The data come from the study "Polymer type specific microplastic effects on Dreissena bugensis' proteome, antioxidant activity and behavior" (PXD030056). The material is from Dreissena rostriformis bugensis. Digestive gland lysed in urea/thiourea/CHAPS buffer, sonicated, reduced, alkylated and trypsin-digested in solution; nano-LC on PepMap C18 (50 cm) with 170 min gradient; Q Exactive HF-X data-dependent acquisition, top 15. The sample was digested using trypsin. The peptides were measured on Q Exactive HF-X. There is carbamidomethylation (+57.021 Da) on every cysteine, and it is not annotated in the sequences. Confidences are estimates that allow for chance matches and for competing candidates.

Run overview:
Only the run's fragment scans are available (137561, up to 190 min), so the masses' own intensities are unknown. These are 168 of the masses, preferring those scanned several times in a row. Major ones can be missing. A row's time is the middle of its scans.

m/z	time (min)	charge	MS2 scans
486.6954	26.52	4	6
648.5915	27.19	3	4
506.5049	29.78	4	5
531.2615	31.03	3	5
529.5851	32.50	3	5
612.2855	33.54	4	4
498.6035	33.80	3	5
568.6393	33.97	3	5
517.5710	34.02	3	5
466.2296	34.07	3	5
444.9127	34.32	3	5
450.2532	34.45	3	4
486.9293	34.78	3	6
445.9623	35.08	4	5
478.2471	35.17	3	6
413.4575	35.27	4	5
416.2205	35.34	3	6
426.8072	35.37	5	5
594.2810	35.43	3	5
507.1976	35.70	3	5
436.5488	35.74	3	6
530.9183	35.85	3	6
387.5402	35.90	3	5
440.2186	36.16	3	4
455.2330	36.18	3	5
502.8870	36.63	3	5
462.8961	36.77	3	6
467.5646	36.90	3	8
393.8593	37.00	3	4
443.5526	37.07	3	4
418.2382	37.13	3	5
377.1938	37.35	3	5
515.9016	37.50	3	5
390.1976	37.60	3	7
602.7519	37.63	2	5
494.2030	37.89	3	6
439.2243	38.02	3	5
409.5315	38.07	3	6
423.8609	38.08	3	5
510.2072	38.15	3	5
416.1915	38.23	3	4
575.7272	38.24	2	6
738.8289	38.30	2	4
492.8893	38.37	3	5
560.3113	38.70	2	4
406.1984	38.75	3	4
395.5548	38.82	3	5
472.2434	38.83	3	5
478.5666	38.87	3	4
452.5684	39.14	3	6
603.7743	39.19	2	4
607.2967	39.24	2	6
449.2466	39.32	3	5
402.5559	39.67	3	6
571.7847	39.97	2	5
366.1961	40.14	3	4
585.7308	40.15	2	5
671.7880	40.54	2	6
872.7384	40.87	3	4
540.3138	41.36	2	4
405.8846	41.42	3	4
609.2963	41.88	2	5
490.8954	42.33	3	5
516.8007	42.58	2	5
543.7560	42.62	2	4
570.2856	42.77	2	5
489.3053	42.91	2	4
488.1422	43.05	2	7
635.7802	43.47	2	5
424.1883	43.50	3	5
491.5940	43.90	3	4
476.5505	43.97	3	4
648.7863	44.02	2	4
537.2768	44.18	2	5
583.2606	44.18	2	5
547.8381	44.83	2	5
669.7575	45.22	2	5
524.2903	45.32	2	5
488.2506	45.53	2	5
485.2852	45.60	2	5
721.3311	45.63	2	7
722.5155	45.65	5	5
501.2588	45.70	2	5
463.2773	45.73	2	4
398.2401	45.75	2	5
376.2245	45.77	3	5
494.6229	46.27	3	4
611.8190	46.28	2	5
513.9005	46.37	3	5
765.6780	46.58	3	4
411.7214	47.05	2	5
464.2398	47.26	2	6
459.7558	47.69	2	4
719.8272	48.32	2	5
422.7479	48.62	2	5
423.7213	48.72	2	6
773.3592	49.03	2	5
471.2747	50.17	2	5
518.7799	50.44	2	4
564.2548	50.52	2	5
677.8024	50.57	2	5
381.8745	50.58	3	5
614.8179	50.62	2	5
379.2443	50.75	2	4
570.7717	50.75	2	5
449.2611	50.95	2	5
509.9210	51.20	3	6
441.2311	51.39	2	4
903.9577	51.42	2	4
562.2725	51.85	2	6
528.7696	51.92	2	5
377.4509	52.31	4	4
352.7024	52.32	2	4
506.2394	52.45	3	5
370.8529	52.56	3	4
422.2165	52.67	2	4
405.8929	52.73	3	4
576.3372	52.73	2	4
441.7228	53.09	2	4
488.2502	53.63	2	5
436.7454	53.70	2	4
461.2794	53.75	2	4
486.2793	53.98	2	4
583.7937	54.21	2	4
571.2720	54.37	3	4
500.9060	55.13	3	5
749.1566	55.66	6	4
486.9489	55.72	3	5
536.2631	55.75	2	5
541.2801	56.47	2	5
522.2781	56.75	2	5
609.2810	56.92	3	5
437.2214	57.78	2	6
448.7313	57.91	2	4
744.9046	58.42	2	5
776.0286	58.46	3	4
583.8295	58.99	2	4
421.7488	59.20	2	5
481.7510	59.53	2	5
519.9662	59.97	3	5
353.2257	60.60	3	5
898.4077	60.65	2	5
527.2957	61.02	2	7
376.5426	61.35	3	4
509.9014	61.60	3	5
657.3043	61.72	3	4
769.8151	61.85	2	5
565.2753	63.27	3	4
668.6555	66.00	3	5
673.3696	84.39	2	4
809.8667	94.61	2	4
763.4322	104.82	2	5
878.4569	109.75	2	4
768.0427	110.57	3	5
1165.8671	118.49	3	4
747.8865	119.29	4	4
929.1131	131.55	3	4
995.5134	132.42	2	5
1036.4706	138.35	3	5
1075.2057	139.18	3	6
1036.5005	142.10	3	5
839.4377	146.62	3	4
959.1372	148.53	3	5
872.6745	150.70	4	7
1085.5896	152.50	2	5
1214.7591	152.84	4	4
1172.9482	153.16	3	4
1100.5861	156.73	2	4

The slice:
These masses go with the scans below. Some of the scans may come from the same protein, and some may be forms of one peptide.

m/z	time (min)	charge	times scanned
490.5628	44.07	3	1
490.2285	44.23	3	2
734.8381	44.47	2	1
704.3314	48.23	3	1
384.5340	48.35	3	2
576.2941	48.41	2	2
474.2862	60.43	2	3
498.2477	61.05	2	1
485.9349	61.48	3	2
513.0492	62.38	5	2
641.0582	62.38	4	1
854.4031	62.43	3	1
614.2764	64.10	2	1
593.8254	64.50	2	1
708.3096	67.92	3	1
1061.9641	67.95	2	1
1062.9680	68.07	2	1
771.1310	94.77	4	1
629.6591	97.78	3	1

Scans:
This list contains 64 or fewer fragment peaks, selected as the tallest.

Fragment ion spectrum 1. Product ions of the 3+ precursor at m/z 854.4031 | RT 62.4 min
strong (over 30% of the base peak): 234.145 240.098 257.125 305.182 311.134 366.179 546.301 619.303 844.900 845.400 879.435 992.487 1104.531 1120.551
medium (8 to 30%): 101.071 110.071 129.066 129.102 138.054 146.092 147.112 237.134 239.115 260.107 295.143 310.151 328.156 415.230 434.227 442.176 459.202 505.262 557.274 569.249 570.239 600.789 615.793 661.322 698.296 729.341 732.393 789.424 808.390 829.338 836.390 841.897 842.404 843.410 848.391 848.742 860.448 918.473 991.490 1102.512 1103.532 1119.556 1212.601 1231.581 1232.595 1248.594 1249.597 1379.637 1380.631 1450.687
Peak annotations:
546.301  y_5
661.322  y_6
789.424  y_7
918.473  y_8
1104.531  y_9
1232.595  y_10
841.897  y_14(2+)
991.490  y_17(2+)
295.143  b_2
808.390  b_6
879.435  b_7
557.274  b_9(2+)
600.789  b_10(2+)
729.341  b_12(2+)
434.227  b_3-NH3
848.391  precursor-H2O(3+)
848.742  precursor-NH3(3+)
101.071  immonium Q
110.071  immonium H
842.404  y_14(2+) 13C
Possible peptides:
- FFREEVAPHSEQWEKDGQVSR (prob. 0.90)

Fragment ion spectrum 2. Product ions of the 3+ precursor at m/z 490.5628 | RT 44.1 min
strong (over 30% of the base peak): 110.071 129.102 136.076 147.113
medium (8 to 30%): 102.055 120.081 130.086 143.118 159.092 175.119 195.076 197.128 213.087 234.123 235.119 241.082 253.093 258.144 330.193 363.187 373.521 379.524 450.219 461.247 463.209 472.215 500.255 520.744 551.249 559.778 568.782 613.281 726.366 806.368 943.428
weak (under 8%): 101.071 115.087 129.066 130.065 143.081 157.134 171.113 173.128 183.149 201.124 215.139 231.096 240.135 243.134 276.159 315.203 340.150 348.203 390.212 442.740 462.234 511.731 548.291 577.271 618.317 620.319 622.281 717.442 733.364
Peak annotations:
147.113  y_1
276.159  y_2
462.234  y_3
806.368  y_6
943.428  y_7
472.215  y_7(2+)
520.744  y_8(2+)
129.102  y_1-H2O
130.086  y_1-NH3
258.144  y_2-H2O
463.209  y_7-H2O(2+)
241.082  b_2-H2O
340.150  b_3-H2O
102.055  a_1
231.096  a_2
101.071  immonium Q
110.071  immonium H
159.092  immonium W
Possible peptides:
- EEVAPHSEQWEK as its M+1 isotope (prob. 0.99)

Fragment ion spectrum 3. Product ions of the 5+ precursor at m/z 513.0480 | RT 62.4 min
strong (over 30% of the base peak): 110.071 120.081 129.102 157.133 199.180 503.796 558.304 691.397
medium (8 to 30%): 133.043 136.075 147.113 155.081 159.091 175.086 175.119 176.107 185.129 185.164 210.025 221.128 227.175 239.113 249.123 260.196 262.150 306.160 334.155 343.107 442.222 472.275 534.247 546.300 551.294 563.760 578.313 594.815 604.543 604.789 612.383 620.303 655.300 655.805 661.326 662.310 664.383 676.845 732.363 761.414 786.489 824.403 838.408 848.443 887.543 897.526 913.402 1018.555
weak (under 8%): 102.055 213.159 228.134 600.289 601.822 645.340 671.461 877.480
Peak annotations:
175.119  y_1
262.150  y_2
546.300  y_5
661.326  y_6
102.055  immonium E
110.071  immonium H
120.081  immonium F
159.091  immonium W
Possible peptides:
- FFREEVAPHSEQWEKDGQVSR (prob. 0.60)
- something else (prob. 0.40)

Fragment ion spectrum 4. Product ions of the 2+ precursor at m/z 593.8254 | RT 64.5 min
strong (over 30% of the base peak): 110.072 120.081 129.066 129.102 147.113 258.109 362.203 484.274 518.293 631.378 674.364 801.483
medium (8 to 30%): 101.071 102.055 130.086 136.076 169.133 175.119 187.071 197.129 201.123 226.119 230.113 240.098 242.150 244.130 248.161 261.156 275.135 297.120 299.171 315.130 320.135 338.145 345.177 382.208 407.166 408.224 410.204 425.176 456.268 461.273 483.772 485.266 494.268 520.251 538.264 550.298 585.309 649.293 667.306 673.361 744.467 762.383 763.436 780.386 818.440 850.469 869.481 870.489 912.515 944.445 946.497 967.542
Peak annotations:
147.113  y_1
248.161  y_2
362.203  y_3
461.273  y_4
518.293  y_5
631.378  y_6
744.467  y_7
801.483  y_8
129.066  b_2
258.109  b_3
129.102  y_1-H2O
130.086  y_1-NH3
345.177  y_3-NH3
912.515  y_9-NH3
456.268  y_9-H2O(2+)
240.098  b_3-H2O
425.176  b_5-H2O
538.264  b_6-H2O
101.071  a_2
230.113  a_3
585.309  precursor-NH3(2+)
187.071  int. GE
297.120  int. GEQ-H2O
299.171  int. QGL
315.130  int. GEQ
102.055  immonium E
Possible peptides:
- AGEQGLLGVNTK (prob. 0.99)

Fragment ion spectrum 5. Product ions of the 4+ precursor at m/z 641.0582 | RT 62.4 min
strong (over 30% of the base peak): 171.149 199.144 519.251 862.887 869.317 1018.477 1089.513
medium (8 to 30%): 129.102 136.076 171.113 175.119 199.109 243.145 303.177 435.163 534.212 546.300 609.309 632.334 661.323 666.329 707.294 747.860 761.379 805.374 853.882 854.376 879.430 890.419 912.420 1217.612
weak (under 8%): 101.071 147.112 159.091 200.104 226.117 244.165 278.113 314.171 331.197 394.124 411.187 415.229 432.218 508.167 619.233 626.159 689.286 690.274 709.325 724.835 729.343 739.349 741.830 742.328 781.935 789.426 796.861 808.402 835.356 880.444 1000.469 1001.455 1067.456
Same neutral mass as scan 1, in a different charge state and at about the same time. The peaks in common include scan 1's b_6, b_7, b_12(2+), y_5, y_6 and y_7.
Peak annotations:
175.119  y_1
546.300  y_5
661.323  y_6
789.426  y_7
724.835  y_12(2+)
805.374  y_20(3+)
709.325  b_5
808.402  b_6
879.430  b_7
729.343  b_12(2+)
101.071  immonium Q
159.091  immonium W
Possible peptides:
- FFREEVAPHSEQWEKDGQVSR (prob. 0.90)

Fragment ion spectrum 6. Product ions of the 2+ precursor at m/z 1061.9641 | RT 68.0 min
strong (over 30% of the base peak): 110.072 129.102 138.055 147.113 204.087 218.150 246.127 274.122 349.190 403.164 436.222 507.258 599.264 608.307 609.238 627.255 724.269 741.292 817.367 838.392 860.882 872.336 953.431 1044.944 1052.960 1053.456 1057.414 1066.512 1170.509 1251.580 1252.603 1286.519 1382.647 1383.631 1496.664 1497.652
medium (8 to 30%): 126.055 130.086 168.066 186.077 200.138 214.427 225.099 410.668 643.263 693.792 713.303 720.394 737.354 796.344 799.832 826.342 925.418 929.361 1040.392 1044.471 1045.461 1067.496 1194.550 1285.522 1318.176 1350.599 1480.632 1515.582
Peak annotations:
147.113  y_1
218.150  y_2
349.190  y_3
436.222  y_4
507.258  y_5
608.307  y_6
737.354  y_7
838.392  y_8
953.431  y_9
1066.512  y_10
1194.550  y_11
1251.580  y_12
1382.647  y_13
1496.664  y_14
817.367  y_15(2+)
860.882  y_16(2+)
925.418  y_17(2+)
274.122  b_2
403.164  b_3
627.255  b_5
741.292  b_6
872.336  b_7
929.361  b_8
1057.414  b_9
1170.509  b_10
1285.522  b_11
643.263  b_11(2+)
693.792  b_12(2+)
129.102  y_1-H2O
130.086  y_1-NH3
200.138  y_2-H2O
609.238  b_5-H2O
724.269  b_6-NH3
1040.392  b_9-NH3
799.832  b_14-H2O(2+)
246.127  a_2
599.264  a_5
713.303  a_6
1052.960  precursor-H2O(2+)
1053.456  precursor-NH3(2+)
225.099  int. SH
110.072  immonium H
1286.519  b_11 13C
Possible peptides:
- CLESHNMGQLDTETASMAK (prob. 0.99)

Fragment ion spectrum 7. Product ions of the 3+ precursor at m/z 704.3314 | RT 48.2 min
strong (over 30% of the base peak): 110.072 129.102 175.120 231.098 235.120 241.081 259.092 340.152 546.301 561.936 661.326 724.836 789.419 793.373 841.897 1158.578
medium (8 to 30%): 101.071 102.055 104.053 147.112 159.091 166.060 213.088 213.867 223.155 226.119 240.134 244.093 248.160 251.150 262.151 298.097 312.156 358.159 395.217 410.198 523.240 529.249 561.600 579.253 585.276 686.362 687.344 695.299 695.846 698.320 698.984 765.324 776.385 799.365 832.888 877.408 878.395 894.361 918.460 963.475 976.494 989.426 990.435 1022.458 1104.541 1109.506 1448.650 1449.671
Against scan 1, the neutral mass is about 450.22 Da lighter. Recurring here: scan 1's y_5, y_6, y_7, y_8, y_9 and y_14(2+).
Peak annotations:
175.120  y_1
262.151  y_2
546.301  y_5
661.326  y_6
789.419  y_7
395.217  y_7(2+)
918.460  y_8
1104.541  y_9
1448.650  y_12
724.836  y_12(2+)
793.373  y_13(2+)
841.897  y_14(2+)
877.408  y_15(2+)
585.276  y_15(3+)
259.092  b_2
358.159  b_3
832.888  y_14-H2O(2+)
241.081  b_2-H2O
340.152  b_3-H2O
989.426  b_9-H2O
102.055  a_1
231.098  a_2
698.320  precursor-H2O(3+)
235.120  int. PH
579.253  int. PHSEQ
101.071  immonium Q
110.072  immonium H
159.091  immonium W
990.435  b_9-H2O 13C
Possible peptides:
- EEVAPHSEQWEKDGQVSR (prob. 0.99)

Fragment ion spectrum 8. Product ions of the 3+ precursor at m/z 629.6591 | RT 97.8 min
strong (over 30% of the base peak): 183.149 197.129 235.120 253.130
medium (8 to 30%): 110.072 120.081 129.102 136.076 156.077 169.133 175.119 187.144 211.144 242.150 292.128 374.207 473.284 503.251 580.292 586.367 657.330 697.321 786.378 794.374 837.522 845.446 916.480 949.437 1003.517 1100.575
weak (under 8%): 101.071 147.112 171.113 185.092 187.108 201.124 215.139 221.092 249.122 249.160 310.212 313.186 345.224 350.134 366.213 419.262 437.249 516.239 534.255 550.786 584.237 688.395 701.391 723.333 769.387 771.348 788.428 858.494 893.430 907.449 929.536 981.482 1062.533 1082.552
Peak annotations:
175.119  y_1
345.224  y_3
473.284  y_4
586.367  y_5
701.391  y_6
788.428  y_7
845.446  y_8
916.480  y_9
1003.517  y_10
1100.575  y_11
550.786  y_11(2+)
171.113  b_2
242.150  b_3
1082.552  y_11-H2O
769.387  b_8-H2O
101.071  immonium Q
Possible peptides:
- IGAIAMTEPSAGSDLQGIR (prob. 0.99)

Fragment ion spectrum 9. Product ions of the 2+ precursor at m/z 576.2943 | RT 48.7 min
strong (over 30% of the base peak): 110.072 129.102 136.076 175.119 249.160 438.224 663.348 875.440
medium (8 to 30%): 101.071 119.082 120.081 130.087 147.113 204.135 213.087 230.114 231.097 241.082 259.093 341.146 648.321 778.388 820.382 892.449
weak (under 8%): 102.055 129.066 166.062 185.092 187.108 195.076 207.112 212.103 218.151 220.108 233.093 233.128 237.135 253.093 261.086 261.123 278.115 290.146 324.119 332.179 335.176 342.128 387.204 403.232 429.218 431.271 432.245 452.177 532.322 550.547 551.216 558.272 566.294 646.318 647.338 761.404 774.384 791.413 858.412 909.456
Peak annotations:
175.119  y_1
431.271  y_4
532.322  y_5
332.179  y_6(2+)
778.388  y_7
875.440  y_8
438.224  y_8(2+)
858.412  y_8-NH3
429.218  y_8-H2O(2+)
249.160  a_2
101.071  int. AG-CO
129.066  int. AG
185.092  int. PD-CO
212.103  int. TAG-H2O
213.087  int. PD
230.114  int. TAG
233.093  int. MT
136.076  immonium Y
Possible peptides:
- YIPDMTAGKR (prob. 0.99)

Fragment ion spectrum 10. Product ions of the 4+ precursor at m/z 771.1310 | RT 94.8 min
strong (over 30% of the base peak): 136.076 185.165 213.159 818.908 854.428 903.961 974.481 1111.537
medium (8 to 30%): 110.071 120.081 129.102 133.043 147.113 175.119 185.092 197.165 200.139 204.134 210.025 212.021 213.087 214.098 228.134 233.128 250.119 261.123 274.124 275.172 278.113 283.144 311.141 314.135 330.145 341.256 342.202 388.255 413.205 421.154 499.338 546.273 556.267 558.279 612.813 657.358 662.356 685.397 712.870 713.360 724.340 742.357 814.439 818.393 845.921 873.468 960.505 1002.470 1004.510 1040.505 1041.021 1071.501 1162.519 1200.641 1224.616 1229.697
Peak annotations:
175.119  y_1
499.338  y_4
685.397  y_6
814.439  y_7
974.481  y_8
1111.537  y_9
556.267  y_9(2+)
1224.616  y_10
612.813  y_10(2+)
662.356  y_11(2+)
712.870  y_12(2+)
818.908  y_14(2+)
546.273  y_14(3+)
854.428  y_15(2+)
903.961  y_16(2+)
960.505  y_17(2+)
1040.505  y_18(2+)
213.159  b_2
342.202  b_3
558.279  b_5
742.357  b_7
1002.470  b_9
1162.519  b_10
845.921  y_15-NH3(2+)
724.340  b_7-H2O
185.165  a_2
185.092  int. P(ox)A
213.087  int. PD
233.128  int. PY-CO
261.123  int. PY
274.124  int. CI
314.135  int. PDT
413.205  int. PDTV
421.154  int. PYC
110.071  immonium H
133.043  immonium C(cam)
136.076  immonium Y
Possible peptides:
- VIETDP(ox)APYCIVAPDTVIHCEGEPVKR (prob. 0.60)
- VIETDPAP(ox)YCIVAPDTVIHCEGEPVKR (prob. 0.15)
- something else (prob. 0.25)
The doubt is over which residue is modified.

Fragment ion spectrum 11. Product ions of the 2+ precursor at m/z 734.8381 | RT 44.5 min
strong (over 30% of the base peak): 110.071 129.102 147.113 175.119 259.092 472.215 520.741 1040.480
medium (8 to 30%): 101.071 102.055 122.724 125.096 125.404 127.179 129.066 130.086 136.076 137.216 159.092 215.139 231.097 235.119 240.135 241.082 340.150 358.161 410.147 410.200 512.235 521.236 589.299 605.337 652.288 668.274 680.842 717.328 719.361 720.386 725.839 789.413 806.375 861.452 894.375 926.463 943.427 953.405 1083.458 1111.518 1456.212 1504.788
Relative to scan 7, this peptide measures about 642.31 Da lighter. The peaks in common include scan 7's b_2 and b_3. Moved by the same mass, divided by the ion's charge: that scan's y_7 to 147.113 (y_1 here), y_13(2+) to 472.215 (y_7(2+) here), y_14(2+) to 520.741 (y_8(2+) here).
Peak annotations:
147.113  y_1
806.375  y_6
943.427  y_7
472.215  y_7(2+)
1040.480  y_8
520.741  y_8(2+)
1111.518  y_9
259.092  b_2
358.161  b_3
129.102  y_1-H2O
130.086  y_1-NH3
512.235  y_8-NH3(2+)
241.082  b_2-H2O
340.150  b_3-H2O
102.055  a_1
231.097  a_2
725.839  precursor-H2O(2+)
235.119  int. PH
101.071  immonium Q
110.071  immonium H
159.092  immonium W
Possible peptides:
- EEVAPHSEQWEK (prob. 0.99)

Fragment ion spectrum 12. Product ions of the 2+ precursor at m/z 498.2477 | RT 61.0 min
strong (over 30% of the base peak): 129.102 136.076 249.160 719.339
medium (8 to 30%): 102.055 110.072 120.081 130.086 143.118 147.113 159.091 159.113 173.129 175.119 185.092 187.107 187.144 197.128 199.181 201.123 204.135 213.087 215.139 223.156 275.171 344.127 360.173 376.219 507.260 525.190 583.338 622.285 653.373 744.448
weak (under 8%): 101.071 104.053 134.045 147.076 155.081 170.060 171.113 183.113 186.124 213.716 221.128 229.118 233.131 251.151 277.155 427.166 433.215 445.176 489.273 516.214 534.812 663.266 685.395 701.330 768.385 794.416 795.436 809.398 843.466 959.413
Compared with scan 9, the neutral mass is about 156.09 Da lighter. Moved by the same mass, divided by the ion's charge: that scan's y_4 to 275.171 (y_3 here), y_5 to 376.219 (y_4 here), y_7 to 622.285 (y_6 here), y_8 to 719.339 (y_7 here), y_8(2+) to 360.173 (y_7(2+) here).
Peak annotations:
147.113  y_1
204.135  y_2
275.171  y_3
376.219  y_4
507.260  y_5
622.285  y_6
719.339  y_7
360.173  y_7(2+)
277.155  b_2
129.102  y_1-H2O
130.086  y_1-NH3
186.124  y_2-H2O
187.107  y_2-NH3
701.330  y_7-H2O
249.160  a_2
185.092  int. PD-CO
213.087  int. PD
344.127  int. PDM
445.176  int. PDMT
516.214  int. PDMTA
104.053  immonium M
136.076  immonium Y
Possible peptides:
- YIPDMTAGK (prob. 0.99)

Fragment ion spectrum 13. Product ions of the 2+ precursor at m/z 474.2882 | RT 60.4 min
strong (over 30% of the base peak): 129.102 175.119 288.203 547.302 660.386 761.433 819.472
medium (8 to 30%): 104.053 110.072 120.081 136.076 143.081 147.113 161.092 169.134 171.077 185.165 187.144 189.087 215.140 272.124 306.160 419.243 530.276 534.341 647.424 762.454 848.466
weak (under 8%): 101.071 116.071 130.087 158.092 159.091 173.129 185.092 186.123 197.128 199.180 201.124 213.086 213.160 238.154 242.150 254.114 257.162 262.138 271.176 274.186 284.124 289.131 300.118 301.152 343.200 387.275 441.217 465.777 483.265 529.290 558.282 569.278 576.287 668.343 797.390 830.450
Peak annotations:
175.119  y_1
274.186  y_2
387.275  y_3
534.341  y_4
647.424  y_5
762.454  y_6
819.472  y_7
186.123  b_2
301.152  b_3
158.092  y_1-NH3
257.162  y_2-NH3
284.124  b_3-NH3
465.777  precursor-NH3(2+)
120.081  immonium F
Possible peptides:
- KGDIFIVR (prob. 0.99)
Probably mixed in: TSTIQIMR (2+, m/z 475.26): b_2 189.087, y_2 306.160, y_3 419.243, y_4 547.302, y_5 660.386, y_6 761.433, y_7 848.466

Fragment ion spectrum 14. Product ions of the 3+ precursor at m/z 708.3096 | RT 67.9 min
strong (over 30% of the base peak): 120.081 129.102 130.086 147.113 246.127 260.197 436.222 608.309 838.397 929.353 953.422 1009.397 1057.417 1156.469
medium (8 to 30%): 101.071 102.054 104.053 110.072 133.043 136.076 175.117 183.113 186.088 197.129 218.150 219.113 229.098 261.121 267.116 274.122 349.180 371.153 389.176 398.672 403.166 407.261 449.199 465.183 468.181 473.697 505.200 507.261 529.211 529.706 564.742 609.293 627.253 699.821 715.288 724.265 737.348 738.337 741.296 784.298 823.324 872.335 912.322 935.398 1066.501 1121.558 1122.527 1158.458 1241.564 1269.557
Same neutral mass as scan 6, at another charge and at about the same time. The peaks in common include that scan's y_2, y_4, y_5, y_6, y_7, y_8, y_9 and y_10.
Peak annotations:
147.113  y_1
218.150  y_2
436.222  y_4
507.261  y_5
608.309  y_6
737.348  y_7
838.397  y_8
953.422  y_9
1066.501  y_10
274.122  b_2
403.166  b_3
627.253  b_5
741.296  b_6
371.153  b_6(2+)
872.335  b_7
929.353  b_8
465.183  b_8(2+)
1057.417  b_9
529.211  b_9(2+)
129.102  y_1-H2O
130.086  y_1-NH3
724.265  b_6-NH3
912.322  b_8-NH3
133.043  a_1
246.127  a_2
186.088  int. GQ
468.181  int. ESHN
101.071  immonium Q
102.054  immonium E
104.053  immonium M
110.072  immonium H
Possible peptides:
- CLESHNMGQLDTETASMAK (prob. 0.99)
Probably mixed in: YMGGREEADFLK (2+, m/z 708.34): y_2 260.197, b_9 1009.397, y_10 1121.558, b_10 1156.469, b_11 1269.557

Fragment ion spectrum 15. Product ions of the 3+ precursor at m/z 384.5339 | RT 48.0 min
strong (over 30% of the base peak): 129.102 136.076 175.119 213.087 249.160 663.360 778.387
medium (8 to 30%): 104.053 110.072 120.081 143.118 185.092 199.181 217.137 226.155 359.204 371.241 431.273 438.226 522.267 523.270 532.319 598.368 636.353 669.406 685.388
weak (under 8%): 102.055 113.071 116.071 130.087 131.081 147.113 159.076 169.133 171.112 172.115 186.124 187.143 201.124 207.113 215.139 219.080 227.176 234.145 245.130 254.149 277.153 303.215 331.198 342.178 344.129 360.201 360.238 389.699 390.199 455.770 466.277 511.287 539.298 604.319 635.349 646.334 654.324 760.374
Same neutral mass as scan 9, in a different charge state. Recurring here: that scan's y_1, y_4, y_5, y_7 and y_8(2+).
Peak annotations:
175.119  y_1
303.215  y_2
360.238  y_3
431.273  y_4
532.319  y_5
663.360  y_6
778.387  y_7
389.699  y_7(2+)
438.226  y_8(2+)
277.153  b_2
646.334  y_6-NH3
760.374  y_7-H2O
249.160  a_2
185.092  int. PD-CO
186.124  int. GK
213.087  int. PD
344.129  int. PDM
104.053  immonium M
136.076  immonium Y
Possible peptides:
- YIPDMTAGKR (prob. 0.99)

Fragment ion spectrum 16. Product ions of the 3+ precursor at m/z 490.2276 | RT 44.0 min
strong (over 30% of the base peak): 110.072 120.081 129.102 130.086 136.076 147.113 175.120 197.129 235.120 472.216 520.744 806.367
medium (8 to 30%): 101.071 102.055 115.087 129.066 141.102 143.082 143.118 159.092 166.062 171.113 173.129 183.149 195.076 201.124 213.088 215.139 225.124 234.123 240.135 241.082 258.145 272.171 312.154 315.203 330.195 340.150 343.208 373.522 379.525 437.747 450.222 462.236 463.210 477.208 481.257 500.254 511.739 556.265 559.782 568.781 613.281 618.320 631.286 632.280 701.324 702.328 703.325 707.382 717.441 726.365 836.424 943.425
The same neutral mass as scan 11, in a different charge state and at about the same time. Recurring here: that scan's y_1, y_6, y_7, y_7(2+) and y_8(2+).
Peak annotations:
147.113  y_1
462.236  y_3
806.367  y_6
943.425  y_7
472.216  y_7(2+)
520.744  y_8(2+)
556.265  y_9(2+)
129.102  y_1-H2O
130.086  y_1-NH3
258.145  y_2-H2O
701.324  y_5-H2O
463.210  y_7-H2O(2+)
511.739  y_8-H2O(2+)
241.082  b_2-H2O
340.150  b_3-H2O
102.055  a_1
101.071  immonium Q
110.072  immonium H
159.092  immonium W
Possible peptides:
- EEVAPHSEQWEK (prob. 0.99)

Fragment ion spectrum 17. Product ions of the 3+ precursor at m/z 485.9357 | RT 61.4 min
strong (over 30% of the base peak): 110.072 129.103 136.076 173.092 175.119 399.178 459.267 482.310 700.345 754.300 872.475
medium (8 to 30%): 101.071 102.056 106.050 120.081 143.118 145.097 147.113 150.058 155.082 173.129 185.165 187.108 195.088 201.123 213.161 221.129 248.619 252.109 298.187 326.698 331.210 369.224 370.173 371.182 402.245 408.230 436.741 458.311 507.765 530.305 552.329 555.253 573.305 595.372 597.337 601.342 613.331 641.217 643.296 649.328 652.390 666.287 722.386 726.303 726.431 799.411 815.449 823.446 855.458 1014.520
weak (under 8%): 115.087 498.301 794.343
Peak annotations: none made
Possible peptides: no peptide assigned

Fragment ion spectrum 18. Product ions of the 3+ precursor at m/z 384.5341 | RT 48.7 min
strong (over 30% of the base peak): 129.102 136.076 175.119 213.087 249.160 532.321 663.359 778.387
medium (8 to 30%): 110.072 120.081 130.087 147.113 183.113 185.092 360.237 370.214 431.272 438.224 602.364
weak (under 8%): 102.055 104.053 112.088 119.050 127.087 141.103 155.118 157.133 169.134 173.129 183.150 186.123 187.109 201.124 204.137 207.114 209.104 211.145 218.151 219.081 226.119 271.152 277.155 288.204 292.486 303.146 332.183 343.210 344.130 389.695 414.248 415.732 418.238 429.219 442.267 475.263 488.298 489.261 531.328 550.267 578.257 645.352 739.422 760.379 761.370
The same precursor as scan 15. The peaks in common include scan 15's y_1, y_3, y_4, y_5, y_6, y_7, y_7(2+) and y_8(2+).
Peak annotations:
175.119  y_1
360.237  y_3
431.272  y_4
532.321  y_5
663.359  y_6
332.183  y_6(2+)
778.387  y_7
389.695  y_7(2+)
438.224  y_8(2+)
292.486  y_8(3+)
277.155  b_2
343.210  y_3-NH3
414.248  y_4-NH3
645.352  y_6-H2O
760.379  y_7-H2O
761.370  y_7-NH3
429.219  y_8-H2O(2+)
249.160  a_2
183.150  int. IP-CO
185.092  int. PD-CO
186.123  int. GK
211.145  int. IP
213.087  int. PD
344.130  int. PDM
104.053  immonium M
112.088  immonium R-NH3
136.076  immonium Y
Possible peptides:
- YIPDMTAGKR (prob. 0.99)

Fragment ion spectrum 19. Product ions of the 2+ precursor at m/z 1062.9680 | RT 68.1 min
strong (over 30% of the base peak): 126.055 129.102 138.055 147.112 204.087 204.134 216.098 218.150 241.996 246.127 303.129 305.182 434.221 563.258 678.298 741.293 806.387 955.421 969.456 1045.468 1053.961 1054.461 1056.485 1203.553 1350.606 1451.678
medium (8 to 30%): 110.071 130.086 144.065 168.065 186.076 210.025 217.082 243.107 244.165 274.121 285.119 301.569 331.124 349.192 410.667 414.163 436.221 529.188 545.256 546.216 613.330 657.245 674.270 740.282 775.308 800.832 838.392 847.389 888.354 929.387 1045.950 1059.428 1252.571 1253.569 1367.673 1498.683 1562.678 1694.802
Peak annotations:
147.112  y_1
218.150  y_2
349.192  y_3
436.221  y_4
838.392  y_8
274.121  b_2
741.293  b_6
129.102  y_1-H2O
130.086  y_1-NH3
246.127  a_2
110.071  immonium H
Possible peptides:
- CLESHNMGQLDTETASMAK as its M+2 isotope (prob. 0.80)
- CLESHNMGQ(deam)LDTETASMAK as its M+1 isotope (prob. 0.10)
A deamidated peptide is hard to tell from a heavier isotope of the unmodified one.

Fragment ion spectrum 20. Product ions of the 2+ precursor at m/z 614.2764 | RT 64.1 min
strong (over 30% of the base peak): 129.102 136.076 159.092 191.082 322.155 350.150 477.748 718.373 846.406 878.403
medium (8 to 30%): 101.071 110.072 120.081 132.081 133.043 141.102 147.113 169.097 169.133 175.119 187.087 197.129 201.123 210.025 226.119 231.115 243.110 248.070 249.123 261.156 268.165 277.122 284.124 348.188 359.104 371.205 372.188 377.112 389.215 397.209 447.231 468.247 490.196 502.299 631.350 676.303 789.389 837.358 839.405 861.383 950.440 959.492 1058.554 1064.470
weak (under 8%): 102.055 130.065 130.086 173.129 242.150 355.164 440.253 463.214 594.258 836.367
Peak annotations:
147.113  y_1
261.156  y_2
389.215  y_3
502.299  y_4
718.373  y_6
878.403  y_7
350.150  b_2
129.102  y_1-H2O
130.086  y_1-NH3
371.205  y_3-H2O
372.188  y_3-NH3
861.383  y_7-NH3
322.155  a_2
359.104  int. CSE-H2O
377.112  int. CSE
490.196  int. CSEL
101.071  immonium Q
102.055  immonium E
133.043  immonium C(cam)
136.076  immonium Y
159.092  immonium W
Possible peptides:
- YWCSELQNK (prob. 0.99)

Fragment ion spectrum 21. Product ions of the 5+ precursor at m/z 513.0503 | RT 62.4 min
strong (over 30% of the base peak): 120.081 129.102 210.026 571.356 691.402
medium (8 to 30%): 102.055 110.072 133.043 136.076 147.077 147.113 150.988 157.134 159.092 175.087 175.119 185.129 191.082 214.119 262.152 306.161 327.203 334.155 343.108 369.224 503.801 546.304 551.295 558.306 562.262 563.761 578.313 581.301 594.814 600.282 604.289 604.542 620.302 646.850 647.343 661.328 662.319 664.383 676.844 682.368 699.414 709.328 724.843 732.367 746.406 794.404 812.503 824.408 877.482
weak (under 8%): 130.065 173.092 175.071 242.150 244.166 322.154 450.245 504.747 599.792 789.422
The same neutral mass as scan 5, in a different charge state and at about the same time. Recurring here: scan 5's b_5, y_1, y_5, y_6, y_7 and y_12(2+).
Peak annotations:
175.119  y_1
262.152  y_2
546.304  y_5
661.328  y_6
789.422  y_7
724.843  y_12(2+)
709.328  b_5
322.154  int. PHS
562.262  int. FREE
102.055  immonium E
110.072  immonium H
120.081  immonium F
159.092  immonium W
Possible peptides:
- FFREEVAPHSEQWEKDGQVSR (prob. 0.90)

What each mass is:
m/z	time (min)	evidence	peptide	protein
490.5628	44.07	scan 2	EEVAPHSEQWEK as its M+1 isotope	Long-chain specific acyl-CoA dehydrogenase, mitochondrial (A0A9D3YPJ5)
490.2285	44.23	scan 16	EEVAPHSEQWEK	Long-chain specific acyl-CoA dehydrogenase, mitochondrial (A0A9D3YPJ5)
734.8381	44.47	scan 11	EEVAPHSEQWEK	Long-chain specific acyl-CoA dehydrogenase, mitochondrial (A0A9D3YPJ5)
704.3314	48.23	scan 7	EEVAPHSEQWEKDGQVSR	Long-chain specific acyl-CoA dehydrogenase, mitochondrial (A0A9D3YPJ5)
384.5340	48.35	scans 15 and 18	YIPDMTAGKR	Long-chain specific acyl-CoA dehydrogenase, mitochondrial (A0A9D3YPJ5)
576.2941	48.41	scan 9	YIPDMTAGKR	Long-chain specific acyl-CoA dehydrogenase, mitochondrial (A0A9D3YPJ5)
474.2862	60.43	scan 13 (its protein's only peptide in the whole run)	KGDIFIVR	CDC48 domain-containing protein (A0A9D4BJA2) (rests on one peptide)
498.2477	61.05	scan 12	YIPDMTAGK	Long-chain specific acyl-CoA dehydrogenase, mitochondrial (A0A9D3YPJ5)
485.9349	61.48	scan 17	no label	-
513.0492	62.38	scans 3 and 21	FFREEVAPHSEQWEKDGQVSR	Long-chain specific acyl-CoA dehydrogenase, mitochondrial (A0A9D3YPJ5)
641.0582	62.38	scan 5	FFREEVAPHSEQWEKDGQVSR	Long-chain specific acyl-CoA dehydrogenase, mitochondrial (A0A9D3YPJ5)
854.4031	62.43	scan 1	FFREEVAPHSEQWEKDGQVSR	Long-chain specific acyl-CoA dehydrogenase, mitochondrial (A0A9D3YPJ5)
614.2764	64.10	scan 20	YWCSELQNK	Long-chain specific acyl-CoA dehydrogenase, mitochondrial (A0A9D3YPJ5)
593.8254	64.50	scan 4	AGEQGLLGVNTK	Long-chain specific acyl-CoA dehydrogenase, mitochondrial (A0A9D3YPJ5)
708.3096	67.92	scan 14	CLESHNMGQLDTETASMAK	Long-chain specific acyl-CoA dehydrogenase, mitochondrial (A0A9D3YPJ5)
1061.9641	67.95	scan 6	CLESHNMGQLDTETASMAK	Long-chain specific acyl-CoA dehydrogenase, mitochondrial (A0A9D3YPJ5)
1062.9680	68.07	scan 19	CLESHNMGQLDTETASMAK as its M+2 isotope (uncertain)	Long-chain specific acyl-CoA dehydrogenase, mitochondrial (A0A9D3YPJ5)
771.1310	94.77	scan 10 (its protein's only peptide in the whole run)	VIETDP(ox)APYCIVAPDTVIHCEGEPVKR (uncertain)	CDC48 domain-containing protein (A0A9D4BJA2), if the peptide is right (rests on one peptide)
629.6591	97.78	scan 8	IGAIAMTEPSAGSDLQGIR	Long-chain specific acyl-CoA dehydrogenase, mitochondrial (A0A9D3YPJ5)

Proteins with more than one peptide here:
- Scans 1, 2, 4, 5, 6, 7, 8, 9, 11, 12, 14, 15, 16, 18, 19, 20 and 21: 9 peptides of Long-chain specific acyl-CoA dehydrogenase, mitochondrial (DPMN_077922, A0A9D3YPJ5, Dreissena polymorpha). These scans cover residues 63-83, 89-100, 153-181 and 347-374 of its 425 residues. Scan 3 may belong here too.